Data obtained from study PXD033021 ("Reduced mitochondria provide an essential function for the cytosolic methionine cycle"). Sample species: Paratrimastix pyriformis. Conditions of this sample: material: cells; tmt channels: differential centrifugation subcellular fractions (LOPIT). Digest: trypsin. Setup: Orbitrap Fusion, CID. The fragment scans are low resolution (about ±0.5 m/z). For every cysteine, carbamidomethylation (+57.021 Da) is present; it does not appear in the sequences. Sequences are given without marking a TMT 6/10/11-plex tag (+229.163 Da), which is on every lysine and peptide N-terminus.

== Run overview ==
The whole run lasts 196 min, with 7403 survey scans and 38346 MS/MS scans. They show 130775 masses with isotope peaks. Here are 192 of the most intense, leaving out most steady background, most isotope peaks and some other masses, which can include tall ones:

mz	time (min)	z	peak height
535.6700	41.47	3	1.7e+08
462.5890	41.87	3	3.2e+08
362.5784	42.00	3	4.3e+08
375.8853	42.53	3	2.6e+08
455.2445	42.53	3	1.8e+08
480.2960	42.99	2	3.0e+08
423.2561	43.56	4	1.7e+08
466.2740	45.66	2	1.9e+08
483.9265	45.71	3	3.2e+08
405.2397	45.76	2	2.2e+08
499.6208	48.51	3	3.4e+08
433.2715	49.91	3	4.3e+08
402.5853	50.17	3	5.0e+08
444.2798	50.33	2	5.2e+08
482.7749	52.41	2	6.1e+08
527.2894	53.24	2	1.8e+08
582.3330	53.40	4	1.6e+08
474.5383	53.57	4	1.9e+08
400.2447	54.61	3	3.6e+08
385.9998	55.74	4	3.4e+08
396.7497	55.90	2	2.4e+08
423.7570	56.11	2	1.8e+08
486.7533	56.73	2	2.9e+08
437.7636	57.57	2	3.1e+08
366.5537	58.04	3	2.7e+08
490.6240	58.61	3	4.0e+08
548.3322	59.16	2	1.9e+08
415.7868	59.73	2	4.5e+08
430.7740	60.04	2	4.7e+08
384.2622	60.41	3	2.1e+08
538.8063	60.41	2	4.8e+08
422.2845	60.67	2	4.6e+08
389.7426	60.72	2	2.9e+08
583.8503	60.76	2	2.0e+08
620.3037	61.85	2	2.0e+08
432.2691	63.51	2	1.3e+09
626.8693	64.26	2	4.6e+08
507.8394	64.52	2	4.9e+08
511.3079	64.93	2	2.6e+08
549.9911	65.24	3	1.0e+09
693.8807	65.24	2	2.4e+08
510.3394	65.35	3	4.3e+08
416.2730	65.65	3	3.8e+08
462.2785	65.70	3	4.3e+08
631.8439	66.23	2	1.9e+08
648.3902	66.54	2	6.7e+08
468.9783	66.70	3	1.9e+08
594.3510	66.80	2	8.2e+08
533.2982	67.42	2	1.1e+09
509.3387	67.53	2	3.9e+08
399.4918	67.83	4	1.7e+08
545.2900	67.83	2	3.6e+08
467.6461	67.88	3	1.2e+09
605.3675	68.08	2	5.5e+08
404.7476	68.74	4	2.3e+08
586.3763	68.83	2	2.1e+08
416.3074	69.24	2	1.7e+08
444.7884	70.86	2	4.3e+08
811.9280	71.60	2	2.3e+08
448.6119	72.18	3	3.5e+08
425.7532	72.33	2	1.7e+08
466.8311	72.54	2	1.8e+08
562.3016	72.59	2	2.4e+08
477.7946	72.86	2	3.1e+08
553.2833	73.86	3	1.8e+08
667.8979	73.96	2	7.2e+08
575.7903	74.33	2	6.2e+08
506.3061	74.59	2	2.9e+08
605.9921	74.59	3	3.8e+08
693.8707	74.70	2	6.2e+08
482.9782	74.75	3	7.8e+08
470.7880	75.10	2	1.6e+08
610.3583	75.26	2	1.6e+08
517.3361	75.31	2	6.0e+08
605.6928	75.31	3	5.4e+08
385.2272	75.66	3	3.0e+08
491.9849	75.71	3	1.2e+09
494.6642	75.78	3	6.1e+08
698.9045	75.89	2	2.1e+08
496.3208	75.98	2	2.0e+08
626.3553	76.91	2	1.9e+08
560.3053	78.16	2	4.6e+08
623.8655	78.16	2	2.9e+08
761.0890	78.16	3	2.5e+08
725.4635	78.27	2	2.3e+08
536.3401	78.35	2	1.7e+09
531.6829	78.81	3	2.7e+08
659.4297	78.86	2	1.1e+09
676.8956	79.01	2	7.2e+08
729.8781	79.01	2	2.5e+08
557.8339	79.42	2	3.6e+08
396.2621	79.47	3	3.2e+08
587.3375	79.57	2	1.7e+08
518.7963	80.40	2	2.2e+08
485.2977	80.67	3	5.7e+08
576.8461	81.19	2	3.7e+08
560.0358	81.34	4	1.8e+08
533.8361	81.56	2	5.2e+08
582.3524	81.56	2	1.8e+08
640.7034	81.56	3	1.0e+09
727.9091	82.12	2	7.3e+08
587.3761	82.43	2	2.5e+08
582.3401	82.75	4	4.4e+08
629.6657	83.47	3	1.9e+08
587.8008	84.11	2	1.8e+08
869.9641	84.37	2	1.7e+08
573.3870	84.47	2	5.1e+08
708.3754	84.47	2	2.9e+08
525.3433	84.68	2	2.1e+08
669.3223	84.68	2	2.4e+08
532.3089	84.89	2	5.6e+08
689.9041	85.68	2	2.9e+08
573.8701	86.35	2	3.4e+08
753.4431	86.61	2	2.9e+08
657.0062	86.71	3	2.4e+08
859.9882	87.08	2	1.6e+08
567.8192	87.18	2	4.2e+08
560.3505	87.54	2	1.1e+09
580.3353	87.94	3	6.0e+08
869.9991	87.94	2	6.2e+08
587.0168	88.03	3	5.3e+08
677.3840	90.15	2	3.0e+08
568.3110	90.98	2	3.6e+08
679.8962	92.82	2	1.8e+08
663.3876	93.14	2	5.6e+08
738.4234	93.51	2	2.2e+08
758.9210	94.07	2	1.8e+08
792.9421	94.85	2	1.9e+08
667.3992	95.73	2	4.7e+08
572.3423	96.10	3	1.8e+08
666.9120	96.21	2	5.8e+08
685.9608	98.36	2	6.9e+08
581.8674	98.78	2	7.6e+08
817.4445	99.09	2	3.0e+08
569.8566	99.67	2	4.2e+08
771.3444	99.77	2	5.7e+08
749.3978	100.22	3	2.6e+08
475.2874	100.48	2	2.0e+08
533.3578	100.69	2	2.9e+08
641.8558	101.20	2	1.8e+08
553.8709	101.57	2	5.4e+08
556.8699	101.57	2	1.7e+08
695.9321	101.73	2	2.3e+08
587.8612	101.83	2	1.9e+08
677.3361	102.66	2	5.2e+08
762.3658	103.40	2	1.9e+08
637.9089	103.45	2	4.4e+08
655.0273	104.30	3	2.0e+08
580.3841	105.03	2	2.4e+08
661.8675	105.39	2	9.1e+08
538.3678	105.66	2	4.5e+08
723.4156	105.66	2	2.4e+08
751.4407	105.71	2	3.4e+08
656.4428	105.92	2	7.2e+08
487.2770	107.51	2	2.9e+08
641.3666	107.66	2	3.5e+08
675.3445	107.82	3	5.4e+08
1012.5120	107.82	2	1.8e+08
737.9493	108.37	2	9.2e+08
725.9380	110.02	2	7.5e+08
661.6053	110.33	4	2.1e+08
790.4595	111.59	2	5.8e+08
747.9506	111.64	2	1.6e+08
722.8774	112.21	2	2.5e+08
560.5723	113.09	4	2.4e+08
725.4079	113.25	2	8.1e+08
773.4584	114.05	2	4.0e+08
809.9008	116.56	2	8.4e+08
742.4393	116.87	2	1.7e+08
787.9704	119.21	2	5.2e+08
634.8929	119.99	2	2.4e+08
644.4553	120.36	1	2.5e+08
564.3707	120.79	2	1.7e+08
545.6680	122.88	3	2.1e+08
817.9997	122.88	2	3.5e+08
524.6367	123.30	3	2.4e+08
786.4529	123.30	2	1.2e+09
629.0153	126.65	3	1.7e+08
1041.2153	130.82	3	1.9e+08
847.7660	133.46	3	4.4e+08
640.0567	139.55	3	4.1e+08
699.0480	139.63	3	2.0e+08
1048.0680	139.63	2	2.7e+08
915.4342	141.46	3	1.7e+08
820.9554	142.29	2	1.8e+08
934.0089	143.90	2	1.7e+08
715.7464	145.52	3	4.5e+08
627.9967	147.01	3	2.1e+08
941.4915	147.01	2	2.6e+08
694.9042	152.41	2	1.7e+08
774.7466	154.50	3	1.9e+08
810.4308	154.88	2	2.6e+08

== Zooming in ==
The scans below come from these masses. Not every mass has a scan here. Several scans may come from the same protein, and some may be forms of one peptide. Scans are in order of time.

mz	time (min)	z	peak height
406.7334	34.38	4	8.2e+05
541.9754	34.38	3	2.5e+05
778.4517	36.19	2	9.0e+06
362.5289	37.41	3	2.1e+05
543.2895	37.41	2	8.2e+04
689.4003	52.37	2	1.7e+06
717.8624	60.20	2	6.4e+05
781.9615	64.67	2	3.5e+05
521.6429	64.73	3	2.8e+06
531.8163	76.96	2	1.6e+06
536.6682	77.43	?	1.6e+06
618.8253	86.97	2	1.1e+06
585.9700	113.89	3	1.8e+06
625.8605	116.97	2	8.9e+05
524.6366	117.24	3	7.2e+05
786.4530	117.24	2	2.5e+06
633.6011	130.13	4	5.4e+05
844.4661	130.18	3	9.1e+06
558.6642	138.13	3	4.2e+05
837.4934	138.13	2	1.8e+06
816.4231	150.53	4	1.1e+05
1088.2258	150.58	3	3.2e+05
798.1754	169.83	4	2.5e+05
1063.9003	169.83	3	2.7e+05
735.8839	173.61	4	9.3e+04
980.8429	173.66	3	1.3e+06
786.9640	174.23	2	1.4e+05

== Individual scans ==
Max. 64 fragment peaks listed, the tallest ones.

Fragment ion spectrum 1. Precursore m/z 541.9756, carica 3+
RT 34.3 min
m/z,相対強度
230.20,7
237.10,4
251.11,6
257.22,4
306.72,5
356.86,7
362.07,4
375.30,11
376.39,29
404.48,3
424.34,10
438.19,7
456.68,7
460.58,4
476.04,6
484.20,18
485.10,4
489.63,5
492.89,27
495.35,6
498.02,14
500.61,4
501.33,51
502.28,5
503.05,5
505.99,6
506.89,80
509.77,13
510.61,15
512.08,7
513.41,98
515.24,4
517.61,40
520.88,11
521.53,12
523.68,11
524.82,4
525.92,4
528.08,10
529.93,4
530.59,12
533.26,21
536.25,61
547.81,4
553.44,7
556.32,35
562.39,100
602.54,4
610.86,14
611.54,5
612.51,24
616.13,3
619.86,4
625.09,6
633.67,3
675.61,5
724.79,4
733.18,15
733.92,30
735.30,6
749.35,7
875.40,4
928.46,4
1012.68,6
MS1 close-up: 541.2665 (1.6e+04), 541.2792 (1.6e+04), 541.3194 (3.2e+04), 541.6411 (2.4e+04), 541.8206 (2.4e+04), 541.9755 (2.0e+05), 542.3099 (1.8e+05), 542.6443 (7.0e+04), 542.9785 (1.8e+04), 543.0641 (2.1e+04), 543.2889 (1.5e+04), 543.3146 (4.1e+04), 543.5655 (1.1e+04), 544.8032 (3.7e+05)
Ions assigned:
b4(2+): 356.86
y4(2+) or y7(3+): 375.30
y1: 376.39
b2-17: 484.20
b2-17 M+1: 485.10
b6-18(2+): 498.02
b2: 501.33
b2 M+1: 502.28
b6(2+): 506.89
y2: 513.41
parent-18(3+): 536.25
b7(2+): 556.32
y7(2+): 562.39
y8-18(2+): 610.86
y3: 612.51
y8(2+): 619.86
b8(2+): 625.09
b5: 875.40
b6: 1012.68
ID: RDPNYHVHK [confident, 99%]
From: Neutral alpha-glucosidase AB (PAPYR_5226, A0ABQ8UL30)

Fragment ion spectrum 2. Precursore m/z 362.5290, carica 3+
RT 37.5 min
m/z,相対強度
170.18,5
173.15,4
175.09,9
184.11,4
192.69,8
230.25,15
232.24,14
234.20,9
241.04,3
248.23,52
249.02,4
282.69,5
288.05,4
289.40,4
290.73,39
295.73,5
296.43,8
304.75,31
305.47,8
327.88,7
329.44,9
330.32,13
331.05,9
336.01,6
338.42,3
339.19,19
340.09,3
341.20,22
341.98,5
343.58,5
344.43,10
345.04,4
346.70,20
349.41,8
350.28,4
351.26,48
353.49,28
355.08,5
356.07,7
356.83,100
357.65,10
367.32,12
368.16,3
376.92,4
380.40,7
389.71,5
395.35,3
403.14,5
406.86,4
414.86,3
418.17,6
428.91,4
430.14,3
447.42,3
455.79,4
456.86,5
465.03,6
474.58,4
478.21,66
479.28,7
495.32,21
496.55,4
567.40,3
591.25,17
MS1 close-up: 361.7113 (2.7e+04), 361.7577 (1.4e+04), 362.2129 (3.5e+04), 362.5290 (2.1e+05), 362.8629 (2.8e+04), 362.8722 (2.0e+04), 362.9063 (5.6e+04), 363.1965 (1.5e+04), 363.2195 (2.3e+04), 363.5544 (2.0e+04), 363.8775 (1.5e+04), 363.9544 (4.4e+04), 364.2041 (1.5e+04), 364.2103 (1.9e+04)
Ions assigned:
y1: 175.09
y2: 232.24
b2(2+): 248.23
y5(2+): 296.43
b3(2+): 304.75
a1: 339.19
parent-18(3+): 356.83
b1: 367.32
b1 M+1: 368.16
y4: 478.21
y4 M+1: 479.28
b2: 495.32
y5: 591.25
ID: HQLDMGR [probable, 90%]
From: RPGR-interacting protein 1 first C2 domain-containing protein (PAPYR_9479, A0ABQ8UCB3)

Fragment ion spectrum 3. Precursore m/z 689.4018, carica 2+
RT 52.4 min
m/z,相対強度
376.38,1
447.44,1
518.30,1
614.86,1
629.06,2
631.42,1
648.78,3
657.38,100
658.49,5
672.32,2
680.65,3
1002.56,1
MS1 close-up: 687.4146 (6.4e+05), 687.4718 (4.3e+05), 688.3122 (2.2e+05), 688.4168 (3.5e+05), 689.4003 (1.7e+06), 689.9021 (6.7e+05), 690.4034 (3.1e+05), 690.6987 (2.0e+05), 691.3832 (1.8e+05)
Ions assigned:
y1: 376.38
y2: 447.44
y3: 518.30
parent-18(2+): 680.65
b7: 1002.56
ID: M[Oxidation]QNQLAAK [probable, 90%]
From: Neutral alpha-glucosidase AB (PAPYR_5226, A0ABQ8UL30)

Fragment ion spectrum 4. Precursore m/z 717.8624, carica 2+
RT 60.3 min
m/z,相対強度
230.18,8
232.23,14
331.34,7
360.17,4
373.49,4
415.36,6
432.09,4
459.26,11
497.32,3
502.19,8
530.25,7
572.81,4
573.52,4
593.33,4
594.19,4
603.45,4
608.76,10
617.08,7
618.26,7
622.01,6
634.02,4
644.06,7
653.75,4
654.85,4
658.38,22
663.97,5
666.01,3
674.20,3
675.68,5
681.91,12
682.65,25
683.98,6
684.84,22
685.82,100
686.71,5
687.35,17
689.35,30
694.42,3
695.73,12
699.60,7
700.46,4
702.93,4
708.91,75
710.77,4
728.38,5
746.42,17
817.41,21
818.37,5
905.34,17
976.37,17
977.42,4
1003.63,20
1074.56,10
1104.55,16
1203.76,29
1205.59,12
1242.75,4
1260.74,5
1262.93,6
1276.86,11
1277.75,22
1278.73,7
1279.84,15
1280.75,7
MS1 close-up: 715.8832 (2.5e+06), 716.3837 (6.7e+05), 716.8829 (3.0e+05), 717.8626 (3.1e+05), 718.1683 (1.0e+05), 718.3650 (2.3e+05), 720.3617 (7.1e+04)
Ions assigned:
y2: 232.23
b1: 331.34
y4: 432.09
b2: 459.26
b3: 530.25
y6: 689.35
parent-18(2+): 708.91
b5-18: 728.38
b5: 746.42
b6: 817.41
y8: 905.34
y9: 976.37
y9 M+1: 977.42
b7: 1003.63
b8: 1074.56
y10: 1104.55
b10-18: 1242.75
b10: 1260.74
ID: TQASEAWAEGR [confident, 99%]
From: RPGR-interacting protein 1 first C2 domain-containing protein (PAPYR_9479, A0ABQ8UCB3)

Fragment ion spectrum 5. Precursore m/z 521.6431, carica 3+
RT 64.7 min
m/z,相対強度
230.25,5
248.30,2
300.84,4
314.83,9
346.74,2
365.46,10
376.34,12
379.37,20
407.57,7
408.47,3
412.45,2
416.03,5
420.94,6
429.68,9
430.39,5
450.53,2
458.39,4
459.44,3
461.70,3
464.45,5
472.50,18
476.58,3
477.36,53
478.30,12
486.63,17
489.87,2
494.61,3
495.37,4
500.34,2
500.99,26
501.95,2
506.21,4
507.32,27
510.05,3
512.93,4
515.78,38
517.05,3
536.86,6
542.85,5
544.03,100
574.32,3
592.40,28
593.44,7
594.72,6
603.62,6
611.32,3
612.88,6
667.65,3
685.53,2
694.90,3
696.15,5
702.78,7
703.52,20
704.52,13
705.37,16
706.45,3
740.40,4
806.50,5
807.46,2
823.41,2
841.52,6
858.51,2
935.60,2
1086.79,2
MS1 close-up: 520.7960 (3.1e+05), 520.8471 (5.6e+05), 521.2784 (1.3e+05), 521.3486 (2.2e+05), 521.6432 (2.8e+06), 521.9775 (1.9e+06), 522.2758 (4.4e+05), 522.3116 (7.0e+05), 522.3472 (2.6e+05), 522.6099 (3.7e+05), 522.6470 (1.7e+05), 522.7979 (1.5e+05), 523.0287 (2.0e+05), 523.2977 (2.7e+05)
Ions assigned:
b3(2+): 314.83
y1: 376.34
b4(2+): 379.37
b5(2+): 429.68
y2: 477.36
y2 M+1: 478.30
b6(2+): 486.63
parent-18(3+): 515.78
b7(2+): 544.03
y3: 592.40
y3 M+1: 593.44
y4: 705.37
y4 M+1: 706.45
y5: 806.50
y5 M+1: 807.46
b5: 858.51
y6: 935.60
b7: 1086.79
ID: RLEETIDTK [confident, 99%]
From: UV-damage endonuclease (PAPYR_2137, A0ABQ8UQX1)

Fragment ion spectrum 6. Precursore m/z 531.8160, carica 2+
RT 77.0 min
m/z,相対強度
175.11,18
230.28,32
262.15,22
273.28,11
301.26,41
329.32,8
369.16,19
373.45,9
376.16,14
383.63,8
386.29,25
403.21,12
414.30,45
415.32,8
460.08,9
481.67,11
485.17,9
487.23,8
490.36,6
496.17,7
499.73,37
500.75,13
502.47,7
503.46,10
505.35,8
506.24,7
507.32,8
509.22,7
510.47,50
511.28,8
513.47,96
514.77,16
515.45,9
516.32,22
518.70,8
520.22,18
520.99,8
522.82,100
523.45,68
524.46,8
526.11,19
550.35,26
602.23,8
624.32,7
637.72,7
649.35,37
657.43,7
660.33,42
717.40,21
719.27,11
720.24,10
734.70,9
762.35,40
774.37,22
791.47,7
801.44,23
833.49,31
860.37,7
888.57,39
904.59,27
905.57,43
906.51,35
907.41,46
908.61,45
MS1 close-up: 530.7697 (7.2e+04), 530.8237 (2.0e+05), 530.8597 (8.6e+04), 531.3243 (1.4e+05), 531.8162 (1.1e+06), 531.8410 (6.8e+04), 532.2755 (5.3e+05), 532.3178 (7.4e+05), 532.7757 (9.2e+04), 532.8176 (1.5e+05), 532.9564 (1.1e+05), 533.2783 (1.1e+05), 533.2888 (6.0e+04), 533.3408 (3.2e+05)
Ions assigned:
y1: 175.11
a1: 273.28
b1: 301.26
a2: 386.29
y4: 403.21
b2: 414.30
b2 M+1: 415.32
b3: 513.47
parent-18(2+): 522.82
y5: 550.35
y6: 649.35
b4: 660.33
b5: 717.40
y7: 762.35
b6: 774.37
b7: 888.57
ID: ALVFGGNR [confident, 98%]
From: RNA polymerase II-associated protein 3 (PAPYR_7900, A0ABQ8UDA9)

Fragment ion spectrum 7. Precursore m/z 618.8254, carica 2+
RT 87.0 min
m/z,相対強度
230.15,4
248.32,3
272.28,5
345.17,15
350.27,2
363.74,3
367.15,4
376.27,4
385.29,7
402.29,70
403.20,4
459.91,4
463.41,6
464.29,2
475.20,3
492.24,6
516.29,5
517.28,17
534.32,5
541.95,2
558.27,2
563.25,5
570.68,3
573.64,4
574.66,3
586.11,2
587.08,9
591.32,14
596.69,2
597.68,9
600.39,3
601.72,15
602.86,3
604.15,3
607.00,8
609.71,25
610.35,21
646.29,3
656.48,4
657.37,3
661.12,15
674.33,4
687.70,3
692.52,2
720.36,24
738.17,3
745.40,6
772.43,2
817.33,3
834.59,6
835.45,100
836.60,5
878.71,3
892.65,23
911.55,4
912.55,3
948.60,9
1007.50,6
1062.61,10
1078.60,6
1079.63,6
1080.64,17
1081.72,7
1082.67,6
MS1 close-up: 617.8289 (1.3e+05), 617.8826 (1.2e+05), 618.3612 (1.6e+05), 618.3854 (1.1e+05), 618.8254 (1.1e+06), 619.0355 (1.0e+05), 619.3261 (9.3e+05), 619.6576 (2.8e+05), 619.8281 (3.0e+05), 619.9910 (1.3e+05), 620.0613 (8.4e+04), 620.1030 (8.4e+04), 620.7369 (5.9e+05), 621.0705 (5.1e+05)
Ions assigned:
b1: 345.17
y3-17: 385.29
y3: 402.29
y3 M+1: 403.20
b2: 492.24
y4: 517.28
b3: 591.32
parent-18(2+): 609.71
y5: 646.29
b4: 720.36
y6: 745.40
b5-18: 817.33
b5: 835.45
b5 M+1: 836.60
y7: 892.65
b6: 948.60
b7: 1062.61
ID: DFVEDLNR [confident, 99%]
From: RNA polymerase II-associated protein 3 (PAPYR_7900, A0ABQ8UDA9)

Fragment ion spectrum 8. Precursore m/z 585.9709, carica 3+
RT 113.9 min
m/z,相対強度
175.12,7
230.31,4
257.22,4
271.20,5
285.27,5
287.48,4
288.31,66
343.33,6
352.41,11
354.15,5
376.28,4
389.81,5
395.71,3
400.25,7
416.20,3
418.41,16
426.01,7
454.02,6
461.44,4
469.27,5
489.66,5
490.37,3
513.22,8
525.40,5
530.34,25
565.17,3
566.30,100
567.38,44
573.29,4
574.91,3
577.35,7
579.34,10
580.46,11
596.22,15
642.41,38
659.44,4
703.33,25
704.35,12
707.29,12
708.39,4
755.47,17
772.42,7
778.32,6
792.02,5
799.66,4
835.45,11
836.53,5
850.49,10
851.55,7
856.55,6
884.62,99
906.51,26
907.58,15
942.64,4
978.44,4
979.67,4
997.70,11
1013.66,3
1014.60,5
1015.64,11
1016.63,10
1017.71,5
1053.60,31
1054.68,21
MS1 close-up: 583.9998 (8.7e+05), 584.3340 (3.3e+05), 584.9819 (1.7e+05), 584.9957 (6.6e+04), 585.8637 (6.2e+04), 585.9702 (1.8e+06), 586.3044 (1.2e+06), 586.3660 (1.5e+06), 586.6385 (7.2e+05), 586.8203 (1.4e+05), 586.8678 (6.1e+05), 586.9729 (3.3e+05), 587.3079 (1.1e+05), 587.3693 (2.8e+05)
Ions assigned:
y1: 175.12
y5(2+): 352.41
b1: 416.20
b5(2+): 418.41
y7(2+): 461.44
y3: 469.27
y9(2+): 525.40
y4: 566.30
y4 M+1: 567.38
b2: 579.34
b8(2+): 596.22
y5: 703.33
y5 M+1: 704.35
b3: 707.29
b3 M+1: 708.39
b5: 835.45
b5 M+1: 836.53
y6: 850.49
b6: 906.51
b6 M+1: 907.58
y8: 978.44
b7: 1053.60
b7 M+1: 1054.68
ID: WYQAGAFHPFFR [confident, 99%]
From: Neutral alpha-glucosidase AB (PAPYR_5226, A0ABQ8UL30)

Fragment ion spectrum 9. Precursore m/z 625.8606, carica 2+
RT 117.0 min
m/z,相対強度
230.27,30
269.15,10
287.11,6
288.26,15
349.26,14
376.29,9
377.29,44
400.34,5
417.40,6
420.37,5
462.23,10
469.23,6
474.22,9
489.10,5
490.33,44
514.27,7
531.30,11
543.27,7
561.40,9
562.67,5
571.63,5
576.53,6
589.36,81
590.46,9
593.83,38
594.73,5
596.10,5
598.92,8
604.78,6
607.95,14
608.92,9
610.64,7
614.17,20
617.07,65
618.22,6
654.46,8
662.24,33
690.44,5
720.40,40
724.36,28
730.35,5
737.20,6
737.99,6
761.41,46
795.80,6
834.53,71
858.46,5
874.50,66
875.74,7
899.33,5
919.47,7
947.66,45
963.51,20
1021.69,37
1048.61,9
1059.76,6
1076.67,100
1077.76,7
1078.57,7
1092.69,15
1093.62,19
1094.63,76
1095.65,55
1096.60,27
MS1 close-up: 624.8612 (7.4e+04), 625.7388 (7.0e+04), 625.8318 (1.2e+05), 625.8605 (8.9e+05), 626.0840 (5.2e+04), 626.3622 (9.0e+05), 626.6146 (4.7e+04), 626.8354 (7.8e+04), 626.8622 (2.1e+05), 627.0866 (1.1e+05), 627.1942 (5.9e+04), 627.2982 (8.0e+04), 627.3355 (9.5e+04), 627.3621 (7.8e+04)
Ions assigned:
y2-17: 287.11
a1: 349.26
b1: 377.29
y3: 417.40
a2: 462.23
b2: 490.33
y4-17: 514.27
y4: 531.30
a3: 561.40
b3: 589.36
b3 M+1: 590.46
parent-18(2+): 617.07
y5: 662.24
b4: 720.40
y6: 761.41
b5: 834.53
y7: 874.50
b6: 947.66
a7: 1048.61
b7: 1076.67
b7 M+1: 1077.76
ID: FLVMNLER [confident, 99%]
From: polynucleotide adenylyltransferase (PAPYR_54, A0ABQ8UXM0)

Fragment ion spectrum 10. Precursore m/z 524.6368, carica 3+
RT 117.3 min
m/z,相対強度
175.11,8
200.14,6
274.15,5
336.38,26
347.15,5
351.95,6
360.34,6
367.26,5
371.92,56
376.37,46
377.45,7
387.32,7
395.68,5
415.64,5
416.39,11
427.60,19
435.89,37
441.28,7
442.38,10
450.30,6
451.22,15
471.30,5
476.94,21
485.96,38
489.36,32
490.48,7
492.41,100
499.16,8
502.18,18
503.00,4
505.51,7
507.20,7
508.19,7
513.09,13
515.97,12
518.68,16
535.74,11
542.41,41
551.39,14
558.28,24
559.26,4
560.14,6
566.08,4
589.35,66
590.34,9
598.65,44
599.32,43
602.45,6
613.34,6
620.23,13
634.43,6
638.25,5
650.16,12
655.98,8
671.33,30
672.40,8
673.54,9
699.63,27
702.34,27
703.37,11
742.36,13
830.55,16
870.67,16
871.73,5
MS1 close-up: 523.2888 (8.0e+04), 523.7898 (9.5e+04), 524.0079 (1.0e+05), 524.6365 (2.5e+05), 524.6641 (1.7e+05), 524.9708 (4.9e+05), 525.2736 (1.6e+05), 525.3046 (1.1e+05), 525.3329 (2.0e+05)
Ions assigned:
y1: 175.11
y2: 274.15
b5(2+): 371.92
y3: 387.32
y7(2+): 415.64
b6(2+): 435.89
y8-18(2+): 442.38
y8(2+): 451.22
b7(2+): 492.41
y4: 502.18
y4 M+1: 503.00
parent-18(3+): 518.68
b8(2+): 535.74
b3: 558.28
b3 M+1: 559.26
y5: 589.35
y5 M+1: 590.34
b10(2+): 650.16
b4: 671.33
b4 M+1: 672.40
b11(2+): 699.63
y6: 702.34
y6 M+1: 703.37
b5: 742.36
y7: 830.55
ID: EQALAQLSDIVR [confident, 99%]
From: polynucleotide adenylyltransferase (PAPYR_54, A0ABQ8UXM0)

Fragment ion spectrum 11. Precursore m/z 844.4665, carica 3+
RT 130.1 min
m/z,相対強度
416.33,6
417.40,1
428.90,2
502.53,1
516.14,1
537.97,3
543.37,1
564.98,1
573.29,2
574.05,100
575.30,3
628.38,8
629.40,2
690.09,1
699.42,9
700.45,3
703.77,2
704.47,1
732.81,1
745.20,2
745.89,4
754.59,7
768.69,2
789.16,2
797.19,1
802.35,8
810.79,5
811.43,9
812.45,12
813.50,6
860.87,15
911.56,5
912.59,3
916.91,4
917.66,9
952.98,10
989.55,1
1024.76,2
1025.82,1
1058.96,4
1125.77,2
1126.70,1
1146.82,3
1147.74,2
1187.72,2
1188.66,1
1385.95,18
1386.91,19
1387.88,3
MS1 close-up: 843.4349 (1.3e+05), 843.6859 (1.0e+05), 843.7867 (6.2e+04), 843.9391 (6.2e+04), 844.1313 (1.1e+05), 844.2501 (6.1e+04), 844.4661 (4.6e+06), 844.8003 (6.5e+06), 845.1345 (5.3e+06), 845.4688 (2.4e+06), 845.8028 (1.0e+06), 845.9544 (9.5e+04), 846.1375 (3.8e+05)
Ions assigned:
y4: 416.33
y4 M+1: 417.40
b8(2+): 574.05
y6: 628.38
y7: 699.42
y7 M+1: 700.45
b11(2+): 754.59
b12(2+): 811.43
y8: 812.45
y8 M+1: 813.50
b13(2+): 860.87
y9: 911.56
y9 M+1: 912.59
b14(2+): 916.91
b15(2+): 952.98
y10: 1024.76
y10 M+1: 1025.82
y11: 1125.77
y11 M+1: 1126.70
b8: 1146.82
b8 M+1: 1147.74
y13: 1385.95
y13 M+1: 1386.91
ID: SSRPQVFDPYTLVIAPDLAGR [probable, 90%]
From: Neutral alpha-glucosidase AB (PAPYR_5226, A0ABQ8UL30)

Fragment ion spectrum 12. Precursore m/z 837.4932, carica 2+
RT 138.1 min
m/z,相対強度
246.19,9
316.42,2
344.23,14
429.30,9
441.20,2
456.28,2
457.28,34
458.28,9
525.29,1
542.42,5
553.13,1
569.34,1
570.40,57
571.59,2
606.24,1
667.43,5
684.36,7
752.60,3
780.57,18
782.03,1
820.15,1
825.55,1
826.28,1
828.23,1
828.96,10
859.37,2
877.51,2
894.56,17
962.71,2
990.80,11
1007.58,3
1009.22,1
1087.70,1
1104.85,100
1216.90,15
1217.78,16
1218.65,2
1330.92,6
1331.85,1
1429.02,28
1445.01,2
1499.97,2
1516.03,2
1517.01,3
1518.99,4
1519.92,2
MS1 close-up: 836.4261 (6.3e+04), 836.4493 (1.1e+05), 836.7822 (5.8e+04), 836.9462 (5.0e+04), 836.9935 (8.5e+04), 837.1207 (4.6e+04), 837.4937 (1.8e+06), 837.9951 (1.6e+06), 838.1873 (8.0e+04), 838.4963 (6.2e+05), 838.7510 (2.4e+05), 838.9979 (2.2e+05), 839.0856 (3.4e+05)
Ions assigned:
y2: 246.19
a1: 316.42
b1: 344.23
a2: 429.30
b2: 457.28
y4: 458.28
a3: 542.42
b3: 570.40
b3 M+1: 571.59
b4: 667.43
y6: 684.36
a5: 752.60
b5: 780.57
y8: 894.56
b7: 990.80
y9: 1007.58
y10: 1104.85
b9: 1216.90
y11: 1217.78
y11 M+1: 1218.65
y12: 1330.92
y12 M+1: 1331.85
b11: 1429.02
b12: 1499.97
ID: NLLPLPLPEPDAR [confident, 99%]
From: THO complex subunit 2 (PAPYR_1167, A0ABQ8US96)

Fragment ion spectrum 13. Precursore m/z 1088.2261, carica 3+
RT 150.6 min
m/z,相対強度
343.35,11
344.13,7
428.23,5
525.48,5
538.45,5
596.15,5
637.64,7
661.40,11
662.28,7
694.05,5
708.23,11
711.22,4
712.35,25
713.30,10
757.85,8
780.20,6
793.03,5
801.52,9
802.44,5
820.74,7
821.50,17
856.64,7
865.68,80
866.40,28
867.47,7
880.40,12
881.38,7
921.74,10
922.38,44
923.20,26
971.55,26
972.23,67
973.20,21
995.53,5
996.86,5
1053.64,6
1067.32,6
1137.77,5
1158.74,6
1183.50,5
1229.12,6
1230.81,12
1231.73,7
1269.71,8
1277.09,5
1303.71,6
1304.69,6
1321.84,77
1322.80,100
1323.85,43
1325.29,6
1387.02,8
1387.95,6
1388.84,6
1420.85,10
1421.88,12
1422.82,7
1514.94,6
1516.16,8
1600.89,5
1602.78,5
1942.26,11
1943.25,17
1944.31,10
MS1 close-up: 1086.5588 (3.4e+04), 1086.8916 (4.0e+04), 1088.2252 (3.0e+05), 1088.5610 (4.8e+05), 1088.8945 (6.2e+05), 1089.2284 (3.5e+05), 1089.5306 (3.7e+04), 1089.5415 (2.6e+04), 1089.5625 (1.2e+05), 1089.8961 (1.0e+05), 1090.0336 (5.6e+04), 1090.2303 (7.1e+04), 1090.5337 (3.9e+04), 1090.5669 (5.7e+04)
Ions assigned:
b1: 343.35
y4: 538.45
y13(2+): 661.40
y6: 708.23
y14(2+): 711.22
b5: 712.35
b5 M+1: 713.30
b12(2+): 801.52
b14-18(2+): 856.64
b14(2+): 865.68
y18-18(2+) or y18-17(2+): 866.40
y8: 880.40
y8 M+1: 881.38
b15(2+): 922.38
b16(2+): 971.55
y11: 1137.77
b8: 1158.74
y13-18: 1303.71
y13-17: 1304.69
y13: 1321.84
b10: 1387.02
b10 M+1: 1387.95
y14: 1420.85
b11: 1514.94
b16: 1942.26
ID: LPGSQPWYDLQSGALVPSGTVTAGLTM[Oxidation]DR [probable, 90%]
From: Neutral alpha-glucosidase AB (PAPYR_5226, A0ABQ8UL30)

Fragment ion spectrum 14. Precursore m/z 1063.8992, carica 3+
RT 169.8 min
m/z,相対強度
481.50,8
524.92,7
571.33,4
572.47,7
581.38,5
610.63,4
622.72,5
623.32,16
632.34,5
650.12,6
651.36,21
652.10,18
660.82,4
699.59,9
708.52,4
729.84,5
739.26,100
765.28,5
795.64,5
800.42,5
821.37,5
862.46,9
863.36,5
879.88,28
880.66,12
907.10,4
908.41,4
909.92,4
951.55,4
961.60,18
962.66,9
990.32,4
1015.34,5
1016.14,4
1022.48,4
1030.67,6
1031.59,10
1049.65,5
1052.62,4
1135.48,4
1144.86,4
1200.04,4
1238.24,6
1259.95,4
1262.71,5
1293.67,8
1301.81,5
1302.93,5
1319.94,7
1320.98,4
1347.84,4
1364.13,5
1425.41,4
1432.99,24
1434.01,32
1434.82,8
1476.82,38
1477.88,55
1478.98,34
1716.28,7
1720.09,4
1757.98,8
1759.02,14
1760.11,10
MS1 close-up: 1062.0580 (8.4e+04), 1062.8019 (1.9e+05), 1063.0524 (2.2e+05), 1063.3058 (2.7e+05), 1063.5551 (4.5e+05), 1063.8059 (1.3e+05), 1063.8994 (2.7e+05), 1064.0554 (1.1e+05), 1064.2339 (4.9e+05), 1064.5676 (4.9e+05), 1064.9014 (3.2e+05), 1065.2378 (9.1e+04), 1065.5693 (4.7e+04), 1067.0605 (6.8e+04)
Ions assigned:
b6(2+): 481.50
b3: 571.33
b4: 699.59
y12(2+): 739.26
y13(2+): 795.64
b5: 862.46
b5 M+1: 863.36
y15(2+): 879.88
y7: 951.55
b6: 961.60
b6 M+1: 962.66
y18(2+): 1015.34
y8: 1022.48
b7-18: 1030.67
b7-17: 1031.59
b9: 1262.71
b10: 1319.94
b10 M+1: 1320.98
b11: 1432.99
y12: 1476.82
y15: 1757.98
ID: VLEQYVSLTGLPALPPLFAMGYHQCR [confident, 99%]
From: Neutral alpha-glucosidase AB (PAPYR_5226, A0ABQ8UL30)

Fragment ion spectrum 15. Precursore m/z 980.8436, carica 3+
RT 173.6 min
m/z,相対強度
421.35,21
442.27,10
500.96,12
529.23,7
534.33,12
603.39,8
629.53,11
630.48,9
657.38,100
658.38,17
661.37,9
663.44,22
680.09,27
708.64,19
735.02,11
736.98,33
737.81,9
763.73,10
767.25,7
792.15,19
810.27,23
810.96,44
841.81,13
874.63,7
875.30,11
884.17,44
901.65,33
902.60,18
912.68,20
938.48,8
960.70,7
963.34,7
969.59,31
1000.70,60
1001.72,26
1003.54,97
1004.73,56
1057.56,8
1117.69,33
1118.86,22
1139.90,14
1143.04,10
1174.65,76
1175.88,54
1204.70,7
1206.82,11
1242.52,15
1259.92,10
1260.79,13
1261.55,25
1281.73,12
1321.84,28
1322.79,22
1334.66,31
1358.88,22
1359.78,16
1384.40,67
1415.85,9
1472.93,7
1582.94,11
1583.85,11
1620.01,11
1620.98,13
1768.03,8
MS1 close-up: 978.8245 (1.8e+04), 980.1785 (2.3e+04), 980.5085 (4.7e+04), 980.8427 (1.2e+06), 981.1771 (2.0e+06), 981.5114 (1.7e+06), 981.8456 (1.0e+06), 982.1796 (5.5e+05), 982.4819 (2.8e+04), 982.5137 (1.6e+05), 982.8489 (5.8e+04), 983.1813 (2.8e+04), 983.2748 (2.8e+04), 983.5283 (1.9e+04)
Ions assigned:
y3: 421.35
b8(2+): 500.96
y4: 534.33
a5: 629.53
b5: 657.38
b5 M+1: 658.38
y11(2+): 661.37
y5: 663.44
b12(2+): 680.09
b13(2+): 708.64
y12(2+): 735.02
b14(2+): 736.98
y13(2+): 763.73
y14(2+): 792.15
y15(2+): 841.81
b16-18(2+): 875.30
b16(2+): 884.17
b7: 901.65
b7 M+1: 902.60
b17(2+): 912.68
b18-18(2+): 960.70
b18(2+): 969.59
b8: 1000.70
b8 M+1: 1001.72
y8: 1003.54
y8 M+1: 1004.73
b9: 1057.56
y9: 1117.69
y9 M+1: 1118.86
b21(2+): 1139.90
y21(2+): 1143.04
y10: 1174.65
b11: 1259.92
b23(2+): 1260.79
y11: 1321.84
y11 M+1: 1322.79
b24(2+): 1334.66
b12: 1358.88
b12 M+1: 1359.78
b13: 1415.85
b14: 1472.93
y14: 1582.94
y14 M+1: 1583.85
b15: 1620.01
b15 M+1: 1620.98
ID: GISGLPFVGSDVGGFFGNPNEELFVR [confident, 99%]
From: Neutral alpha-glucosidase AB (PAPYR_5226, A0ABQ8UL30)

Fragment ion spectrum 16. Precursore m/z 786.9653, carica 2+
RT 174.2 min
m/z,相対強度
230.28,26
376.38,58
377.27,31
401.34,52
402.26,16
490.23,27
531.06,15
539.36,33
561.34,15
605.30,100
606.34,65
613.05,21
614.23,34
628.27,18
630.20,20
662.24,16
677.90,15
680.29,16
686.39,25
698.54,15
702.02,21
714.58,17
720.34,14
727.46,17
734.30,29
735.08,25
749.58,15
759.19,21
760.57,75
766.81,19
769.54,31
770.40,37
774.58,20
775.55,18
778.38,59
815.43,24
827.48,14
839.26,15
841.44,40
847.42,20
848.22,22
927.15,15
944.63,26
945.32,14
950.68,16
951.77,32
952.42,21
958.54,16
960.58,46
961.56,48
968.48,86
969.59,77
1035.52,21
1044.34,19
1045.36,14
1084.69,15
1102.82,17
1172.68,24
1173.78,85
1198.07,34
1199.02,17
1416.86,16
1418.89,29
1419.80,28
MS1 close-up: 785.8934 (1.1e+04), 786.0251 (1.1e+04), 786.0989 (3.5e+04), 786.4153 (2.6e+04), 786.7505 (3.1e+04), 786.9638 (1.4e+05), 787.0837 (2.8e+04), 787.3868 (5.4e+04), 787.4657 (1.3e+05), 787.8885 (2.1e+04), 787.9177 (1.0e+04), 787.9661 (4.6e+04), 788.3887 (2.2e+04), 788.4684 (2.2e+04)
Ions assigned:
y3: 401.34
y3 M+1: 402.26
b2: 490.23
b3: 605.30
b4: 734.30
parent-18(2+): 778.38
y7: 839.26
b5: 847.42
b6: 960.58
y8: 968.48
b8: 1172.68
ID: FLDELLPDILR [likely, 75%]
From: UV-damage endonuclease (PAPYR_2137, A0ABQ8UQX1), if the peptide is right

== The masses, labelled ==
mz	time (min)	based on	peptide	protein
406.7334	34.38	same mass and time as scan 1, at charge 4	RDPNYHVHK	Neutral alpha-glucosidase AB (A0ABQ8UL30)
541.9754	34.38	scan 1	RDPNYHVHK	Neutral alpha-glucosidase AB (A0ABQ8UL30)
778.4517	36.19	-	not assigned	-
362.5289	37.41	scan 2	HQLDMGR	RPGR-interacting protein 1 first C2 domain-containing protein (A0ABQ8UCB3)
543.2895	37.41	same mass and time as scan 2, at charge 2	HQLDMGR	RPGR-interacting protein 1 first C2 domain-containing protein (A0ABQ8UCB3)
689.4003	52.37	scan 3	M[Oxidation]QNQLAAK	Neutral alpha-glucosidase AB (A0ABQ8UL30)
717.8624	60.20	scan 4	TQASEAWAEGR	RPGR-interacting protein 1 first C2 domain-containing protein (A0ABQ8UCB3)
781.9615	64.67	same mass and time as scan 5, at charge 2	RLEETIDTK	UV-damage endonuclease (A0ABQ8UQX1)
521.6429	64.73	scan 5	RLEETIDTK	UV-damage endonuclease (A0ABQ8UQX1)
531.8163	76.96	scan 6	ALVFGGNR	RNA polymerase II-associated protein 3 (A0ABQ8UDA9)
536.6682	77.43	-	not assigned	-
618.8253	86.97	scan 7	DFVEDLNR	RNA polymerase II-associated protein 3 (A0ABQ8UDA9)
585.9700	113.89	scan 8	WYQAGAFHPFFR	Neutral alpha-glucosidase AB (A0ABQ8UL30)
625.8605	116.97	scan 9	FLVMNLER	polynucleotide adenylyltransferase (A0ABQ8UXM0)
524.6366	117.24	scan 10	EQALAQLSDIVR	polynucleotide adenylyltransferase (A0ABQ8UXM0)
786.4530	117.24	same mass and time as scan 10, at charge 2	EQALAQLSDIVR	polynucleotide adenylyltransferase (A0ABQ8UXM0)
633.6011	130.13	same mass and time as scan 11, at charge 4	SSRPQVFDPYTLVIAPDLAGR	Neutral alpha-glucosidase AB (A0ABQ8UL30)
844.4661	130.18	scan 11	SSRPQVFDPYTLVIAPDLAGR	Neutral alpha-glucosidase AB (A0ABQ8UL30)
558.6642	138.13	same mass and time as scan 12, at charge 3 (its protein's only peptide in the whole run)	NLLPLPLPEPDAR	THO complex subunit 2 (A0ABQ8US96) (rests on one peptide)
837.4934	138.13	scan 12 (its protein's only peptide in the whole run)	NLLPLPLPEPDAR	THO complex subunit 2 (A0ABQ8US96) (rests on one peptide)
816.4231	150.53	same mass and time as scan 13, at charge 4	LPGSQPWYDLQSGALVPSGTVTAGLTM[Oxidation]DR	Neutral alpha-glucosidase AB (A0ABQ8UL30)
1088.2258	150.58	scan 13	LPGSQPWYDLQSGALVPSGTVTAGLTM[Oxidation]DR	Neutral alpha-glucosidase AB (A0ABQ8UL30)
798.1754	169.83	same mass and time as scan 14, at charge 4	VLEQYVSLTGLPALPPLFAMGYHQCR	Neutral alpha-glucosidase AB (A0ABQ8UL30)
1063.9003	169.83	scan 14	VLEQYVSLTGLPALPPLFAMGYHQCR	Neutral alpha-glucosidase AB (A0ABQ8UL30)
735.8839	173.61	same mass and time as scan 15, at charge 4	GISGLPFVGSDVGGFFGNPNEELFVR	Neutral alpha-glucosidase AB (A0ABQ8UL30)
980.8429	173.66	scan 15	GISGLPFVGSDVGGFFGNPNEELFVR	Neutral alpha-glucosidase AB (A0ABQ8UL30)
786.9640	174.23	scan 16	FLDELLPDILR (uncertain)	UV-damage endonuclease (A0ABQ8UQX1), if the peptide is right

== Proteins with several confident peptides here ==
- Scans 1, 3, 8, 11, 13, 14 and 15: 7 peptides of Neutral alpha-glucosidase AB (PAPYR_5226, A0ABQ8UL30). These scans cover residues 289-314, 366-373, 387-395, 621-658, 753-781 and 801-821 of its 968 residues.
- Scans 2 and 4: 2 peptides of RPGR-interacting protein 1 first C2 domain-containing protein (PAPYR_9479, A0ABQ8UCB3). These scans cover residues 137-147 and 299-305 of its 1186 residues.
- Scans 6 and 7: 2 peptides of RNA polymerase II-associated protein 3 (PAPYR_7900, A0ABQ8UDA9). These scans cover residues 41-48 and 576-583 of its 1273 residues.
- Scans 9 and 10: 2 peptides of polynucleotide adenylyltransferase (PAPYR_54, A0ABQ8UXM0). These scans cover residues 44-55 and 378-385 of its 555 residues.